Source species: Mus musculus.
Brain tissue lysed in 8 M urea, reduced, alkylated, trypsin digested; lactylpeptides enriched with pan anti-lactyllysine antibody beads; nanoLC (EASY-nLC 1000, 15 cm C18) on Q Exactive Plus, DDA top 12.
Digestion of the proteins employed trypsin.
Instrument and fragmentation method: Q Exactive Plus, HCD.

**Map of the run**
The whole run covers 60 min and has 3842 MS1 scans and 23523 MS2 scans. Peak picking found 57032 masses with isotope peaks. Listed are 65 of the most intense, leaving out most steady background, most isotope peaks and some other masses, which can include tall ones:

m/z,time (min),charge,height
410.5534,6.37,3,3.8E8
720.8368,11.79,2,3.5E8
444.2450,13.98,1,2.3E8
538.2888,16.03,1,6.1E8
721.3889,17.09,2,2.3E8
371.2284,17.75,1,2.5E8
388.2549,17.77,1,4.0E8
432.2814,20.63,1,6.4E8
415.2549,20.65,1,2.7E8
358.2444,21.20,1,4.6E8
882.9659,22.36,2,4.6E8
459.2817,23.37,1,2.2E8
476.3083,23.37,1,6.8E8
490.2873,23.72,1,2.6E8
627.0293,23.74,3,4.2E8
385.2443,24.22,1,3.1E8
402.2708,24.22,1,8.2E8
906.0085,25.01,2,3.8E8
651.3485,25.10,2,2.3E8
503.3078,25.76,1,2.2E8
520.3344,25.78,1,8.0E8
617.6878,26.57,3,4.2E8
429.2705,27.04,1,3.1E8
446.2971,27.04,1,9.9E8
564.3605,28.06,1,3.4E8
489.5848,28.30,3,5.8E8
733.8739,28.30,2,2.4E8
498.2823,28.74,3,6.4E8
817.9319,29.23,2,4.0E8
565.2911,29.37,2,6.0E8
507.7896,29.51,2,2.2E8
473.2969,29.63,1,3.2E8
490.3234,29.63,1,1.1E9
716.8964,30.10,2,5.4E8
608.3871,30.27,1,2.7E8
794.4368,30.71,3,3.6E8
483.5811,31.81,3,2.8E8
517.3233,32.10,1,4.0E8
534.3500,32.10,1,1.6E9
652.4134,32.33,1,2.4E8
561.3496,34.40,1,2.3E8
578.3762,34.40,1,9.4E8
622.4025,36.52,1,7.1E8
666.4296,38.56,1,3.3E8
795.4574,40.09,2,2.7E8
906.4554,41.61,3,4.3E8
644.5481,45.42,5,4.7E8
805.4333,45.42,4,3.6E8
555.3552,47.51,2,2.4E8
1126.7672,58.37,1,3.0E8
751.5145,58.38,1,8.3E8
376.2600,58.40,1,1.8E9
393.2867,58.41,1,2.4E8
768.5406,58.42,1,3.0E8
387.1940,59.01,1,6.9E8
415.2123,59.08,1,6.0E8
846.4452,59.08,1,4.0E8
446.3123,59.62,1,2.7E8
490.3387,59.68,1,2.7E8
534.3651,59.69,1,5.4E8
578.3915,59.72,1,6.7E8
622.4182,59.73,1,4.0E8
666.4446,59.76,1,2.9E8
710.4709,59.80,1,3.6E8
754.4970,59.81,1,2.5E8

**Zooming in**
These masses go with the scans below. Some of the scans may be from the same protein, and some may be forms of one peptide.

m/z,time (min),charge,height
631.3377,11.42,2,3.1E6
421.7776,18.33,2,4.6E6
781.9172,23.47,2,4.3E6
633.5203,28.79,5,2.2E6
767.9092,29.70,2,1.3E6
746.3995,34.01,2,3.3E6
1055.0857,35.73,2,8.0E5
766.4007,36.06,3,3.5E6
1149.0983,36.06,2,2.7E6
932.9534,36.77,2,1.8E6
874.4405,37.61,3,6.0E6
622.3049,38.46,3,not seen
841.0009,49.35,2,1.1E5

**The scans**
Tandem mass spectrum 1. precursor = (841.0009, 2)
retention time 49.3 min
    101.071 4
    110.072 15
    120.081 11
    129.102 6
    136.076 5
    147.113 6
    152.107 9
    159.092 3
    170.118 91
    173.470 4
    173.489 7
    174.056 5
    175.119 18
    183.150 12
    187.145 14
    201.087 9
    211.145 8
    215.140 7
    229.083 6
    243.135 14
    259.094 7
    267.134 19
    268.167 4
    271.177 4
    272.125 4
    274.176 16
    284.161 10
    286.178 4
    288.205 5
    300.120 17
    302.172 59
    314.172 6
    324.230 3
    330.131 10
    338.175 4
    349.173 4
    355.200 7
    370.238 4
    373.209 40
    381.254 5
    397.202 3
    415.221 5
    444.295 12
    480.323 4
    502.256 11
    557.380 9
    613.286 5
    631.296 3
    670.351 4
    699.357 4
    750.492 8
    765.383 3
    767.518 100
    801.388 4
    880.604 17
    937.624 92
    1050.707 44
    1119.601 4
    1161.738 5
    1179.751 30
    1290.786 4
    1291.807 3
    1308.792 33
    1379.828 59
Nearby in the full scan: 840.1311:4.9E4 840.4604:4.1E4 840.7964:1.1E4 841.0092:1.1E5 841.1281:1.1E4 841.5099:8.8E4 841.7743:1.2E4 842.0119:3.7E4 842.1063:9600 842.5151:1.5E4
Best candidate: SK[hydroxyisobutyryl]AEELGLPILGVLR (prob. 90%)
Source protein: 3-ketoacyl-CoA thiolase A, peroxisomal (Acaa1a, Q921H8) (or a close relative)
Ion assignments:
767.518: y7
937.624: y9
302.172: b2
1379.828: y13
1050.707: y10
373.209: b3
1308.792: y12
1179.751: y11
175.119: y1
880.604: y8
274.176: a2
243.135: internal EL
183.150: internal LP-CO
444.295: y4
502.256: b4
330.131: internal AEE
284.161: b2-H2O
557.380: y5
201.087: internal AE
750.492: y7-NH3
211.145: internal LP
355.200: b3-H2O
215.140: internal EL-CO
259.094: internal EE
1161.738: y11-H2O
415.221: internal K[hydroxyisobutyryl]AE
288.205: y2
613.286: b5-H2O
381.254: internal LGLP
1290.786: y12-H2O
268.167: internal GLP
480.323: internal PILGV
271.177: y2-NH3
286.178: internal K[hydroxyisobutyryl]A
324.230: internal LPI
631.296: b5

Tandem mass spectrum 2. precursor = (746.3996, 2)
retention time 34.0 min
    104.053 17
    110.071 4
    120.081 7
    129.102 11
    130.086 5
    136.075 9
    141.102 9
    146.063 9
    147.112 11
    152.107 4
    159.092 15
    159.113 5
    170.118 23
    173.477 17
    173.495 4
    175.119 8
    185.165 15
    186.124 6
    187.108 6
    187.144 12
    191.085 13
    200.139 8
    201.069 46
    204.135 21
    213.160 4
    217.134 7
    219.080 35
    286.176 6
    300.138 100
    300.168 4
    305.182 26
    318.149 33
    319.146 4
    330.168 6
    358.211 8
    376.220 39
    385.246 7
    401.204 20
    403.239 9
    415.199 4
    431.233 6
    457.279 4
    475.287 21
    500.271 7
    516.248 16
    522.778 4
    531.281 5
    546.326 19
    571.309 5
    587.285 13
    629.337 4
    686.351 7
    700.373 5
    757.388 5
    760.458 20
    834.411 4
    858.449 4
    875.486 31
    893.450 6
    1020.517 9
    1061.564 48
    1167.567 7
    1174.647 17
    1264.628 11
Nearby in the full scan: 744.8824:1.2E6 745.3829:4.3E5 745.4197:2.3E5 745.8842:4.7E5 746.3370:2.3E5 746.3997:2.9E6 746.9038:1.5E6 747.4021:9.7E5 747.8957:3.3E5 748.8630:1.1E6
Best candidate: MSVIWDK[hydroxyisobutyryl]AVATGK (prob. 90%)
Source protein: Dihydropyrimidinase-related protein 3 (Dpysl3, Q62188)
Ion assignments:
300.138: b3-H2O
1061.564: y9
201.069: b2-H2O
376.220: y4
219.080: b2
318.149: b3
875.486: y8
305.182: y3
204.135: y2
475.287: y5
760.458: y7
401.204: internal DK[hydroxyisobutyryl]A
546.326: y6
104.053: imm. M
1174.647: y10
516.248: internal WDK[hydroxyisobutyryl]
159.092: imm. W
185.165: internal VI-CO
191.085: a2
587.285: internal WDK[hydroxyisobutyryl]A
147.112: y1
129.102: y1-H2O
403.239: a4
358.211: y4-H2O
385.246: internal K[hydroxyisobutyryl]AV
500.271: internal DK[hydroxyisobutyryl]AV
187.108: y2-NH3
286.176: internal K[hydroxyisobutyryl]A
330.168: internal DK[hydroxyisobutyryl]
431.233: b4
186.124: y2-H2O
130.086: y1-NH3
531.281: y9++
300.168: internal IW
213.160: internal VI
415.199: internal IWD
457.279: y5-H2O
522.778: y9-NH3++

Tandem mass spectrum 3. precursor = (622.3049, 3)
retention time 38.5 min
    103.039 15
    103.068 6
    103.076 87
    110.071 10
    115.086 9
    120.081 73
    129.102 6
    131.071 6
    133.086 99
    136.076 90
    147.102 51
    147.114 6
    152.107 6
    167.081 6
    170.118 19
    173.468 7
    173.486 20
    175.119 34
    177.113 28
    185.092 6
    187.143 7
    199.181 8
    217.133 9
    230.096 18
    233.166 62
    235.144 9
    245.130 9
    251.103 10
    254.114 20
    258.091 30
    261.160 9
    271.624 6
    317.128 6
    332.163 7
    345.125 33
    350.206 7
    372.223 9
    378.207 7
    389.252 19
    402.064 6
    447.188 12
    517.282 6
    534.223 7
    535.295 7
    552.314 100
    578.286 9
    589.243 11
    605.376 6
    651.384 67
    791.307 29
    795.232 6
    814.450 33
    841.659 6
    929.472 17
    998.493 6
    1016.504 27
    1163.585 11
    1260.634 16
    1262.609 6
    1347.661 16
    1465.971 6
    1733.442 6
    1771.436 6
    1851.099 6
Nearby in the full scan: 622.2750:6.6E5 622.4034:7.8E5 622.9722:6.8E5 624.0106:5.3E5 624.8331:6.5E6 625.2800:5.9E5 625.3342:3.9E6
Best candidate: FIPC[Carbamidomethyl]SPFSDYVYK[hydroxyisobutyryl]R (prob. 90%)
Source protein: Dihydropyrimidinase-related protein 3 (Dpysl3, Q62188)
Ion assignments:
552.314: y3
136.076: imm. Y
120.081: imm. F
651.384: y4
233.166: a2
175.119: y1
345.125: internal PC[Carbamidomethyl]S
814.450: y5
258.091: internal PC[Carbamidomethyl]
1016.504: y7
389.252: y2
230.096: internal PC[Carbamidomethyl]-CO
929.472: y6
1347.661: y10
1260.634: y9
447.188: internal PFSD
589.243: internal PC[Carbamidomethyl]SPF
1163.585: y8
217.133: internal PF-CO
245.130: internal PF
261.160: b2
372.223: y2-NH3
535.295: y3-NH3
332.163: internal SPF
185.092: internal SP
998.493: y7-H2O
167.081: internal SP-H2O

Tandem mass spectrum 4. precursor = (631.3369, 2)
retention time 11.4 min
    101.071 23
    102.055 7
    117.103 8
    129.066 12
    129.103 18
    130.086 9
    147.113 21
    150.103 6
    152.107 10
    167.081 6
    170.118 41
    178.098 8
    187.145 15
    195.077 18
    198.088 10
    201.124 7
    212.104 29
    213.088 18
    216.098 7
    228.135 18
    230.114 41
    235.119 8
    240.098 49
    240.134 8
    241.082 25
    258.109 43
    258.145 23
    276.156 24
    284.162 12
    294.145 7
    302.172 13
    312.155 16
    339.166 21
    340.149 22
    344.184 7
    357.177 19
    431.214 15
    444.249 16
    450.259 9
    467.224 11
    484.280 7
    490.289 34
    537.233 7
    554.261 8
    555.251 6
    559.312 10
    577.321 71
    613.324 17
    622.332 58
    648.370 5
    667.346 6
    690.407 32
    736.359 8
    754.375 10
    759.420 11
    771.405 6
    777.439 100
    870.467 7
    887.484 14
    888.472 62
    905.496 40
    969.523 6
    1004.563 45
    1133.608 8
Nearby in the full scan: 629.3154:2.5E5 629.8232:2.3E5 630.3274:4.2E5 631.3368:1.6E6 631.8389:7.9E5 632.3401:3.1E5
Best candidate: QEVQSLSK[hydroxyisobutyryl]EK (prob. 90%)
Source protein: Dihydropyrimidinase-related protein 3 (Dpysl3, Q62188)
Ion assignments:
777.439: y6
577.321: y4
888.472: y7-NH3
622.332: precursor-H2O++
240.098: b2-H2O
1004.563: y8
258.109: b2
230.114: a2
905.496: y7
490.289: y3
690.407: y5
241.082: b2-NH3
276.156: y2
101.071: a1
258.145: y2-H2O
340.149: b3-NH3
339.166: b3-H2O
147.113: y1
357.177: b3
129.103: y1-H2O
228.135: internal VQ
444.249: y7-H2O++
431.214: internal SK[hydroxyisobutyryl]E
887.484: y7-H2O
302.172: internal SK[hydroxyisobutyryl]
284.162: internal SK[hydroxyisobutyryl]-H2O
759.420: y6-H2O
467.224: b4-H2O
754.375: b7-H2O
559.312: y4-H2O
198.088: internal QS-H2O
130.086: y1-NH3
1133.608: y9
554.261: b5-H2O
216.098: internal QS
344.184: internal K[hydroxyisobutyryl]E
201.124: internal SL
102.055: imm. E
667.346: b6-H2O

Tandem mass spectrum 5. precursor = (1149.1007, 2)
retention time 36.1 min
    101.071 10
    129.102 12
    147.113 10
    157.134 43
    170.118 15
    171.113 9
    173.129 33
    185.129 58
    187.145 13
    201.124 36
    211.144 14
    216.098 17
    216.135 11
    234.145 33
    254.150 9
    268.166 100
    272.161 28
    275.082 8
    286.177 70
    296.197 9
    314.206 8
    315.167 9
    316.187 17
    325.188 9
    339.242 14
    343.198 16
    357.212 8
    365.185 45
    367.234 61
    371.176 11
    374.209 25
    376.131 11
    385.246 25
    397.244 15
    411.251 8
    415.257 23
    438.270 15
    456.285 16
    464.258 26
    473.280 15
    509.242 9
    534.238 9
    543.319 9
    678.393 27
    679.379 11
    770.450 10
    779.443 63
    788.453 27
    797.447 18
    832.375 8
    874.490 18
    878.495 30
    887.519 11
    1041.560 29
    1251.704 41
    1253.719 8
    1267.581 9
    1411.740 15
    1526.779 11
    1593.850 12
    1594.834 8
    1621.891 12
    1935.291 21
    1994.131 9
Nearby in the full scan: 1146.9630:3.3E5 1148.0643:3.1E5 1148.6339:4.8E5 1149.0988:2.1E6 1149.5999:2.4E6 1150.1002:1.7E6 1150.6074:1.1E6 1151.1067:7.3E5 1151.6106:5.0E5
Best candidate: AITVASQTNC[Carbamidomethyl]PLYVTK[hydroxyisobutyryl]VMSK (prob. 90%)
Source protein: Dihydropyrimidinase-related protein 3 (Dpysl3, Q62188)
Ion assignments:
268.166: b3-H2O
286.177: b3
779.443: y6
367.234: b4-H2O
185.129: b2
365.185: y3
157.134: a2
1251.704: y10
201.124: internal TV
234.145: y2
173.129: internal TV-CO
878.495: y7
1041.560: y8
272.161: internal TVA
678.393: y5
788.453: internal PLYVTK[hydroxyisobutyryl]
464.258: y4
374.209: internal PLY
385.246: b4
415.257: internal VTK[hydroxyisobutyryl]
216.098: internal SQ
316.187: internal TK[hydroxyisobutyryl]
456.285: b5
438.270: b5-H2O
1411.740: y11
473.280: internal PLYV
397.244: internal VTK[hydroxyisobutyryl]-H2O
211.144: internal PL
129.102: y1-H2O
216.135: y2-H2O
371.176: internal C[Carbamidomethyl]PL
376.131: internal TNC[Carbamidomethyl]
147.113: y1
101.071: imm. Q
171.113: internal VA
543.319: b6
254.150: internal TVA-H2O
534.238: internal C[Carbamidomethyl]PLY
314.206: internal K[hydroxyisobutyryl]V
275.082: internal NC[Carbamidomethyl]

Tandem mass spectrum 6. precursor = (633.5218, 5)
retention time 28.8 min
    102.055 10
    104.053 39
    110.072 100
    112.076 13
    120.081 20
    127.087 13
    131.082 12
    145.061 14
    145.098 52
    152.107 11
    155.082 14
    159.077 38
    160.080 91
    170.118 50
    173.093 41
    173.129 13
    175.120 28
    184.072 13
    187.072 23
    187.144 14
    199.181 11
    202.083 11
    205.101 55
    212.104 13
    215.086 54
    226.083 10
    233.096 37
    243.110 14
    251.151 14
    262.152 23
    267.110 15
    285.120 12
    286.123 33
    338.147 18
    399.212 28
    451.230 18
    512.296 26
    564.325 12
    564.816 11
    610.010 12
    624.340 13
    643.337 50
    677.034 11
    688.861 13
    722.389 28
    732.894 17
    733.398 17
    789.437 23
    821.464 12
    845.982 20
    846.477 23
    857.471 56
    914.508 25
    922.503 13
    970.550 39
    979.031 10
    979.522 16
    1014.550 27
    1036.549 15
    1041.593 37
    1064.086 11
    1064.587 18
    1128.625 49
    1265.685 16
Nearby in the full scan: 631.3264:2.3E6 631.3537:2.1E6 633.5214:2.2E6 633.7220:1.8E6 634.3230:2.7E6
Best candidate: MTATGSGENSTVAEHLIAQHSAIK[hydroxyisobutyryl]MLHSR (prob. 90%)
Source protein: COP9 signalosome complex subunit 6 (Cops6, O88545)
Ion assignments:
110.072: imm. H
857.471: y6
205.101: a2
215.086: b2-H2O
145.098: internal TA-CO
643.337: y5
1128.625: y9
173.093: internal TA
104.053: imm. M
970.550: y7
159.077: internal TG
1041.593: y8
233.096: b2
286.123: b3-H2O
399.212: y3
175.120: y1
1014.550: y17++
512.296: y4
914.508: y15++
187.072: internal GE
846.477: y14++ isotope
789.437: y13++
262.152: y2
845.982: y14++
1064.587: y18++ isotope
338.147: internal AEH
451.230: internal AEHL
733.398: y12++ isotope
732.894: y12++
1265.685: y10
267.110: internal EH
251.151: internal HL
145.061: internal GS
155.082: internal TA-H2O
688.861: y11-NH3++
184.072: internal NS-H2O
624.340: y10-H2O++
564.325: y14+++
610.010: y15+++
131.082: internal TG-CO
202.083: internal NS
564.816: y9++
1064.086: y18++
102.055: imm. E
979.031: y16++

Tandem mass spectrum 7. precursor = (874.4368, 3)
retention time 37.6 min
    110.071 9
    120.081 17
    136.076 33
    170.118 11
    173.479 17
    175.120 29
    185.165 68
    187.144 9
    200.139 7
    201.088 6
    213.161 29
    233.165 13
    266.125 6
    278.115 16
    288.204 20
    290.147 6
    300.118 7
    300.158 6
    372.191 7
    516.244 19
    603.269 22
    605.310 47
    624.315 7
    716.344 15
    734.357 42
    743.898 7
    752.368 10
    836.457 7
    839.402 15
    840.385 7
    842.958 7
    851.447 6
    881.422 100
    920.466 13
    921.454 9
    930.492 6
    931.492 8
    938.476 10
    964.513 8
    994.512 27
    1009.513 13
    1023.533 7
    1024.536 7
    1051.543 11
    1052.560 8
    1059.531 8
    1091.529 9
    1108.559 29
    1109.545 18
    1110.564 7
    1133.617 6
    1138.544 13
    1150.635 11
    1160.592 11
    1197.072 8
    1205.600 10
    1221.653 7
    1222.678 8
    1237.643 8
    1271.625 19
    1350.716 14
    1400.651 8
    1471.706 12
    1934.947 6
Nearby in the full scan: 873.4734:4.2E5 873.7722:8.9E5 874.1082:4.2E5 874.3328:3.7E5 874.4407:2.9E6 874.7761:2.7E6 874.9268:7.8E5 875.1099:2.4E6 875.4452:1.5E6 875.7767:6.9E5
Best candidate: IVSAK[hydroxyisobutyryl]NHQSVAEYNIFEGMELR (prob. 90%)
Source protein: Dihydropyrimidinase-related protein 3 (Dpysl3, Q62188)
Ion assignments:
881.422: y7
185.165: a2
605.310: y5
734.357: y6
136.076: imm. Y
213.161: b2
175.120: y1
1108.559: y9
994.512: y8
288.204: y2
1271.625: y10
120.081: imm. F
278.115: internal YN
716.344: y6-H2O
1350.716: b12
1471.706: y12
1150.635: b10
1051.543: b9
110.071: imm. H
1091.529: y9-NH3
964.513: b8
1400.651: y11
836.457: b7
1221.653: b11
1133.617: b10-NH3
201.088: internal AE
300.158: internal VAE
266.125: internal HQ

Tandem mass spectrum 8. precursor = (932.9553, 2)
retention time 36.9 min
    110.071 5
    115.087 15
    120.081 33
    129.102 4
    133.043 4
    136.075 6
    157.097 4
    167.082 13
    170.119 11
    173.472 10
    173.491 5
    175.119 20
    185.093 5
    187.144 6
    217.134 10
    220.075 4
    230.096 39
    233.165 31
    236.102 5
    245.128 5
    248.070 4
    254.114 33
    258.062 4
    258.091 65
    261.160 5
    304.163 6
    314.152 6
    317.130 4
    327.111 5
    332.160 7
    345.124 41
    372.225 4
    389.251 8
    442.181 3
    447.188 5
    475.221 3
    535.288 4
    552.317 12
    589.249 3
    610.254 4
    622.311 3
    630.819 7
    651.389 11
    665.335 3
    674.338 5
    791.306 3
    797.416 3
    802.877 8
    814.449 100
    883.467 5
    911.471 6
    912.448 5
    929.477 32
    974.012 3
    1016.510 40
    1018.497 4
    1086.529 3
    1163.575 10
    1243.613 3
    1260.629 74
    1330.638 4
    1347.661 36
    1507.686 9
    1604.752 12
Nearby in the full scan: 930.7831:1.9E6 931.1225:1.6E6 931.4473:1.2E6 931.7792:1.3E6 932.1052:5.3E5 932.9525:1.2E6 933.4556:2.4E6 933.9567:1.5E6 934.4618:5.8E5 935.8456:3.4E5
The same neutral mass as scan 3, in a different charge state, but 2 min earlier. Recurring here: that scan's y3, y4, y5, y6, y7, y8, y9 and y10.
Best candidate: FIPC[Carbamidomethyl]SPFSDYVYK[hydroxyisobutyryl]R (prob. 90%)
Source protein: Dihydropyrimidinase-related protein 3 (Dpysl3, Q62188)
Ion assignments:
814.449: y5
1260.629: y9
258.091: internal PC[Carbamidomethyl]
345.124: internal PC[Carbamidomethyl]S
1016.510: y7
230.096: internal PC[Carbamidomethyl]-CO
1347.661: y10
120.081: imm. F
929.477: y6
233.165: a2
175.119: y1
167.082: internal SP-H2O
1604.752: y12
552.317: y3
651.389: y4
1163.575: y8
217.134: internal PF-CO
1507.686: y11
802.877: y12++
389.251: y2
630.819: y9++
332.160: internal SPF
314.152: internal SPF-H2O
911.471: y6-H2O
136.075: imm. Y
447.188: internal PFSD
912.448: y6-NH3
245.128: internal PF
674.338: y10++
185.093: internal SP
261.160: b2
327.111: internal PC[Carbamidomethyl]S-H2O
220.075: internal C[Carbamidomethyl]S-CO
610.254: internal PFSDY
1330.638: y10-NH3
535.288: y3-NH3
133.043: imm. C(cam)
157.097: internal SP-CO
248.070: internal C[Carbamidomethyl]S
372.225: y2-NH3
589.249: internal PC[Carbamidomethyl]SPF
442.181: internal PC[Carbamidomethyl]SP
1243.613: y9-NH3
622.311: y9-NH3++
665.335: y10-H2O++
797.416: y5-NH3

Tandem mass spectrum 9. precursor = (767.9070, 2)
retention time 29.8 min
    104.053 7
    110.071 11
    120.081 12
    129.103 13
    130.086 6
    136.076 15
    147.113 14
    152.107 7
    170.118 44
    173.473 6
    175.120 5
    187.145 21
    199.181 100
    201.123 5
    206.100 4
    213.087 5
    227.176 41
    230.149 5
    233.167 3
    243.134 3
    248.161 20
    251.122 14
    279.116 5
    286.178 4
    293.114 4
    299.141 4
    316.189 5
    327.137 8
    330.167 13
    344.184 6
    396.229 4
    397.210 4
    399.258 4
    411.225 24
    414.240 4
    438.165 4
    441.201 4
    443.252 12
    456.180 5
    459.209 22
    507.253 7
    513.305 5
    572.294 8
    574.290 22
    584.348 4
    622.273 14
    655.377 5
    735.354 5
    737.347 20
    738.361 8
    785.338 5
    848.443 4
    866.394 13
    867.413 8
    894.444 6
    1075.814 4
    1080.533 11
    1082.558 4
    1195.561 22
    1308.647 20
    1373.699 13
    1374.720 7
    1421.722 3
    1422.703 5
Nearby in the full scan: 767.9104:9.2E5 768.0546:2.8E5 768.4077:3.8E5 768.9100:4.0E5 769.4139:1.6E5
Best candidate: IIIDK[hydroxyisobutyryl]EYYYTK (prob. 90%)
Source protein: COP9 signalosome complex subunit 6 (Cops6, O88545)
Ion assignments:
199.181: a2
227.176: b2
411.225: y3
574.290: y4
1195.561: y8
459.209: internal DK[hydroxyisobutyryl]E
737.347: y5
1308.647: y9
248.161: y2
136.076: imm. Y
622.273: internal DK[hydroxyisobutyryl]EY
147.113: y1
129.103: y1-H2O
866.394: y6
330.167: internal DK[hydroxyisobutyryl]
443.252: internal IDK[hydroxyisobutyryl]
1080.533: y7
327.137: internal YY
572.294: internal IDK[hydroxyisobutyryl]E
344.184: internal K[hydroxyisobutyryl]E
130.086: y1-NH3
230.149: y2-H2O
456.180: internal EYY
316.189: internal K[hydroxyisobutyryl]E-CO
299.141: internal YY-CO
438.165: internal EYY-H2O
293.114: internal EY
441.201: internal DK[hydroxyisobutyryl]E-H2O
1421.722: y10

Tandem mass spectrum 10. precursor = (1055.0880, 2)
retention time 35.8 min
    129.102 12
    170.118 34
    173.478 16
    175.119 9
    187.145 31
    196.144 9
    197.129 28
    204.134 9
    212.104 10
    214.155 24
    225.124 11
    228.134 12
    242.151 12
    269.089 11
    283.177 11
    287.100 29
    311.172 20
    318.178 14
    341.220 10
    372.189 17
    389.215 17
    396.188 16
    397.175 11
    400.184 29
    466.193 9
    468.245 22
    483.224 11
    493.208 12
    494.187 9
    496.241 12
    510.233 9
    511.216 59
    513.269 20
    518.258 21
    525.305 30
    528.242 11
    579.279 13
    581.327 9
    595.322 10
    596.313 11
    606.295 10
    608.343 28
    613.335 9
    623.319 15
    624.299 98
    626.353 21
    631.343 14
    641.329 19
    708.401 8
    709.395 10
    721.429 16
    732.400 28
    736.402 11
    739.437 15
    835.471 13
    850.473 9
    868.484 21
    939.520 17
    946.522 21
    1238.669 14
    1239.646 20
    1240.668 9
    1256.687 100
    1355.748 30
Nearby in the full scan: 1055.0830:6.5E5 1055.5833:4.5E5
Best candidate: QIGDNLIVPGGVK[hydroxyisobutyryl]TIEANGK (prob. 90%)
Source protein: Dihydropyrimidinase-related protein 3 (Dpysl3, Q62188)
Ion assignments:
1256.687: y12
624.299: b6-NH3
511.216: b5-NH3
525.305: internal PGGVK[hydroxyisobutyryl]
1355.748: y13
400.184: internal IGDN
287.100: internal GDN
197.129: internal VP
214.155: a2
626.353: internal PGGVK[hydroxyisobutyryl]T
518.258: y5
946.522: y8
311.172: internal VPGG
641.329: b6
372.189: y4-NH3
389.215: y4
396.188: b4-H2O
623.319: b6-H2O
1238.669: y12-H2O
631.343: y6
318.178: y3
835.471: b8-H2O
242.151: b2
228.134: internal NL
129.102: y1-H2O
736.402: b7-H2O
225.124: b2-NH3
528.242: b5
397.175: b4-NH3
341.220: internal NLI
212.104: internal PGG
510.233: b5-H2O
204.134: y2
613.335: y6-H2O

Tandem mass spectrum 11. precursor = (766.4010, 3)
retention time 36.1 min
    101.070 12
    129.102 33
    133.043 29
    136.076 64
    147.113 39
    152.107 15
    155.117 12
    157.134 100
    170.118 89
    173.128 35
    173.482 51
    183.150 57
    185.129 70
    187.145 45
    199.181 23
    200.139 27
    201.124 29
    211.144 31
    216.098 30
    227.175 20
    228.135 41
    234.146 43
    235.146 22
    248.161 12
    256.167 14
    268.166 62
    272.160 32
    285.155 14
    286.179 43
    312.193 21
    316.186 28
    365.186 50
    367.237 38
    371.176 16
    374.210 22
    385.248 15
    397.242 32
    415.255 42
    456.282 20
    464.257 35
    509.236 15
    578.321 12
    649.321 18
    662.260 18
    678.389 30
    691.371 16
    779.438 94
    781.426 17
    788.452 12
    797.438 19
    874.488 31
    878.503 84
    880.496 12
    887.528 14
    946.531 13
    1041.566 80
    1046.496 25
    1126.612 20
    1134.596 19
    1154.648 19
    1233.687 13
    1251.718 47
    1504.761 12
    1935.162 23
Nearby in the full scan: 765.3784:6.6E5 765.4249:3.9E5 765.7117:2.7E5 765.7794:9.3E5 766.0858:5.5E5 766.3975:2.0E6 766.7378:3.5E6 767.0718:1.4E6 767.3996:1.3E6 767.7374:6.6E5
The same neutral mass as scan 5, at another charge and at about the same time. The peaks in common include scan 5's y2, y3, y4, y5, y6, y7, y8 and y10.
Best candidate: AITVASQTNC[Carbamidomethyl]PLYVTK[hydroxyisobutyryl]VMSK (prob. 90%)
Source protein: Dihydropyrimidinase-related protein 3 (Dpysl3, Q62188)
Ion assignments:
157.134: a2
779.438: y6
878.503: y7
1041.566: y8
185.129: b2
136.076: imm. Y
268.166: b3-H2O
183.150: internal PL-CO
365.186: y3
1251.718: y10
286.179: b3
234.146: y2
415.255: internal VTK[hydroxyisobutyryl]
147.113: y1
367.237: b4-H2O
173.128: internal TV-CO
464.257: y4
129.102: y1-H2O
272.160: internal TVA
211.144: internal PL
678.389: y5
216.098: internal SQ
201.124: internal TV
133.043: imm. C(cam)
316.186: internal TK[hydroxyisobutyryl]
1046.496: b10
374.210: internal PLY
456.282: b5
1154.648: y9
371.176: internal C[Carbamidomethyl]PL
385.248: b4
1233.687: y10-H2O
101.070: imm. Q
578.321: internal YVTK[hydroxyisobutyryl]

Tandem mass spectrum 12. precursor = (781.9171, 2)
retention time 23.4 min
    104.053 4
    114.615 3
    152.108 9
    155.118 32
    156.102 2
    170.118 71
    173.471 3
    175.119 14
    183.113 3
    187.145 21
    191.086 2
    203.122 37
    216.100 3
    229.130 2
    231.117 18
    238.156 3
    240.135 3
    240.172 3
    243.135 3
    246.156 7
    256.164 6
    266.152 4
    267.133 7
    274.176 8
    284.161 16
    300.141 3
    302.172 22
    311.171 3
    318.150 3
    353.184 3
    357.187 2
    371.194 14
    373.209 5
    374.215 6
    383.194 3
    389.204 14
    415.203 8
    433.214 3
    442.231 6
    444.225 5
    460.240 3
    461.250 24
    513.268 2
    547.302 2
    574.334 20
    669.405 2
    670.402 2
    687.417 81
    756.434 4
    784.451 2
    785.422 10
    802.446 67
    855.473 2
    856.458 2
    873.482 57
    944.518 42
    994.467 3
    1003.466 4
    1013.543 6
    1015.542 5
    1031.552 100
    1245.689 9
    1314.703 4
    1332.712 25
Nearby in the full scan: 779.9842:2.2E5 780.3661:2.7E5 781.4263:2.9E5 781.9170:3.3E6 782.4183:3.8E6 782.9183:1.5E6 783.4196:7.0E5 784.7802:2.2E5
Best candidate: VMSK[hydroxyisobutyryl]SAADLISQAR (prob. 90%)
Source protein: Dihydropyrimidinase-related protein 3 (Dpysl3, Q62188)
Ion assignments:
1031.552: y10
687.417: y6
802.446: y7
873.482: y8
944.518: y9
203.122: a2
1332.712: y12
461.250: y4
302.172: internal SK[hydroxyisobutyryl]
574.334: y5
231.117: b2
284.161: internal SK[hydroxyisobutyryl]-H2O
175.119: y1
371.194: internal AADL
389.204: internal SK[hydroxyisobutyryl]S
785.422: y7-NH3
1245.689: y11
274.176: internal SK[hydroxyisobutyryl]-CO
415.203: internal MSK[hydroxyisobutyryl]-H2O
246.156: y2
1013.543: y10-H2O
374.215: y3
373.209: internal K[hydroxyisobutyryl]SA
444.225: y4-NH3
1314.703: y12-H2O
104.053: imm. M
300.141: b3-H2O
216.100: internal SQ
433.214: internal MSK[hydroxyisobutyryl]
318.150: b3
460.240: internal SK[hydroxyisobutyryl]SA
856.458: y8-NH3
855.473: y8-H2O
669.405: y6-H2O
229.130: y2-NH3
357.187: y3-NH3

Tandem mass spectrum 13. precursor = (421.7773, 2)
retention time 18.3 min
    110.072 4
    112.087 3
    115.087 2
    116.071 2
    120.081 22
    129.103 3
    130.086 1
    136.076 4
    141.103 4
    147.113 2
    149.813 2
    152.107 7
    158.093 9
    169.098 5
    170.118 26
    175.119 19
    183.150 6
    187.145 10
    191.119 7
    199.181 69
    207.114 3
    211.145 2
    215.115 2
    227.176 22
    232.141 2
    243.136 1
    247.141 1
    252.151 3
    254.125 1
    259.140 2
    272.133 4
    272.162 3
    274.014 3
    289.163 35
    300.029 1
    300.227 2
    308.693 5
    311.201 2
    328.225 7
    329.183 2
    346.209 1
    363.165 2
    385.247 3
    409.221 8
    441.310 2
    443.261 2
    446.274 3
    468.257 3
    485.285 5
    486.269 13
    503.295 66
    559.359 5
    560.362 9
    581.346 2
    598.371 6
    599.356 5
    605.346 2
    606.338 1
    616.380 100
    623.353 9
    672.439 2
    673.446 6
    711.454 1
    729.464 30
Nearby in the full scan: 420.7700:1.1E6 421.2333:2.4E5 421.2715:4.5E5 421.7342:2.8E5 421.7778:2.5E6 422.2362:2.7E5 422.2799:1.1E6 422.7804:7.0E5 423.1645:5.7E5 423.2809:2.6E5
Best candidate: LLIK[hydroxyisobutyryl]GGR (prob. 90%)
Source protein: Dihydropyrimidinase-related protein 3 (Dpysl3, Q62188)
Ion assignments:
616.380: y5
199.181: a2
503.295: y4
289.163: y3
729.464: y6
227.176: b2
175.119: y1
486.269: y4-NH3
158.093: y1-NH3
328.225: internal IK[hydroxyisobutyryl]
485.285: y4-H2O
308.693: y5++
599.356: y5-NH3
272.133: y3-NH3
112.087: imm. R-NH3
272.162: internal K[hydroxyisobutyryl]G
385.247: internal IK[hydroxyisobutyryl]G
252.151: y4++
300.227: internal IK[hydroxyisobutyryl]-CO
232.141: y2
329.183: internal K[hydroxyisobutyryl]GG
441.310: internal LIK[hydroxyisobutyryl]
215.115: y2-NH3

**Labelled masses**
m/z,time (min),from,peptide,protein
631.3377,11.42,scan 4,QEVQSLSK[hydroxyisobutyryl]EK,Dpysl3
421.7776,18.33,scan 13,LLIK[hydroxyisobutyryl]GGR,Dpysl3
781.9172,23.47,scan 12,VMSK[hydroxyisobutyryl]SAADLISQAR,Dpysl3
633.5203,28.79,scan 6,MTATGSGENSTVAEHLIAQHSAIK[hydroxyisobutyryl]MLHSR,Cops6
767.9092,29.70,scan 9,IIIDK[hydroxyisobutyryl]EYYYTK,Cops6
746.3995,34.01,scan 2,MSVIWDK[hydroxyisobutyryl]AVATGK,Dpysl3
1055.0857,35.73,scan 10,QIGDNLIVPGGVK[hydroxyisobutyryl]TIEANGK,Dpysl3
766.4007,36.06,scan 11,AITVASQTNC[Carbamidomethyl]PLYVTK[hydroxyisobutyryl]VMSK,Dpysl3
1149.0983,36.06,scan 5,AITVASQTNC[Carbamidomethyl]PLYVTK[hydroxyisobutyryl]VMSK,Dpysl3
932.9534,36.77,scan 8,FIPC[Carbamidomethyl]SPFSDYVYK[hydroxyisobutyryl]R,Dpysl3
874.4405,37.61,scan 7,IVSAK[hydroxyisobutyryl]NHQSVAEYNIFEGMELR,Dpysl3
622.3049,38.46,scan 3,FIPC[Carbamidomethyl]SPFSDYVYK[hydroxyisobutyryl]R,Dpysl3
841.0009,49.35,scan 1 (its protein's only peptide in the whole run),SK[hydroxyisobutyryl]AEELGLPILGVLR,Acaa1a (or a close relative) (rests on one peptide)

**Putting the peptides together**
- Scans 2, 3, 4, 5, 7, 8, 10, 11, 12 and 13: 8 peptides of Dihydropyrimidinase-related protein 3 (Dpysl3, Q62188). These scans cover residues 17-23, 44-63, 150-159, 239-268, 362-374, 419-440 and 468-481 of its 570 residues.
- Scans 6 and 9: 2 peptides of COP9 signalosome complex subunit 6 (Cops6, O88545). These scans cover residues 95-105 and 203-231 of its 324 residues.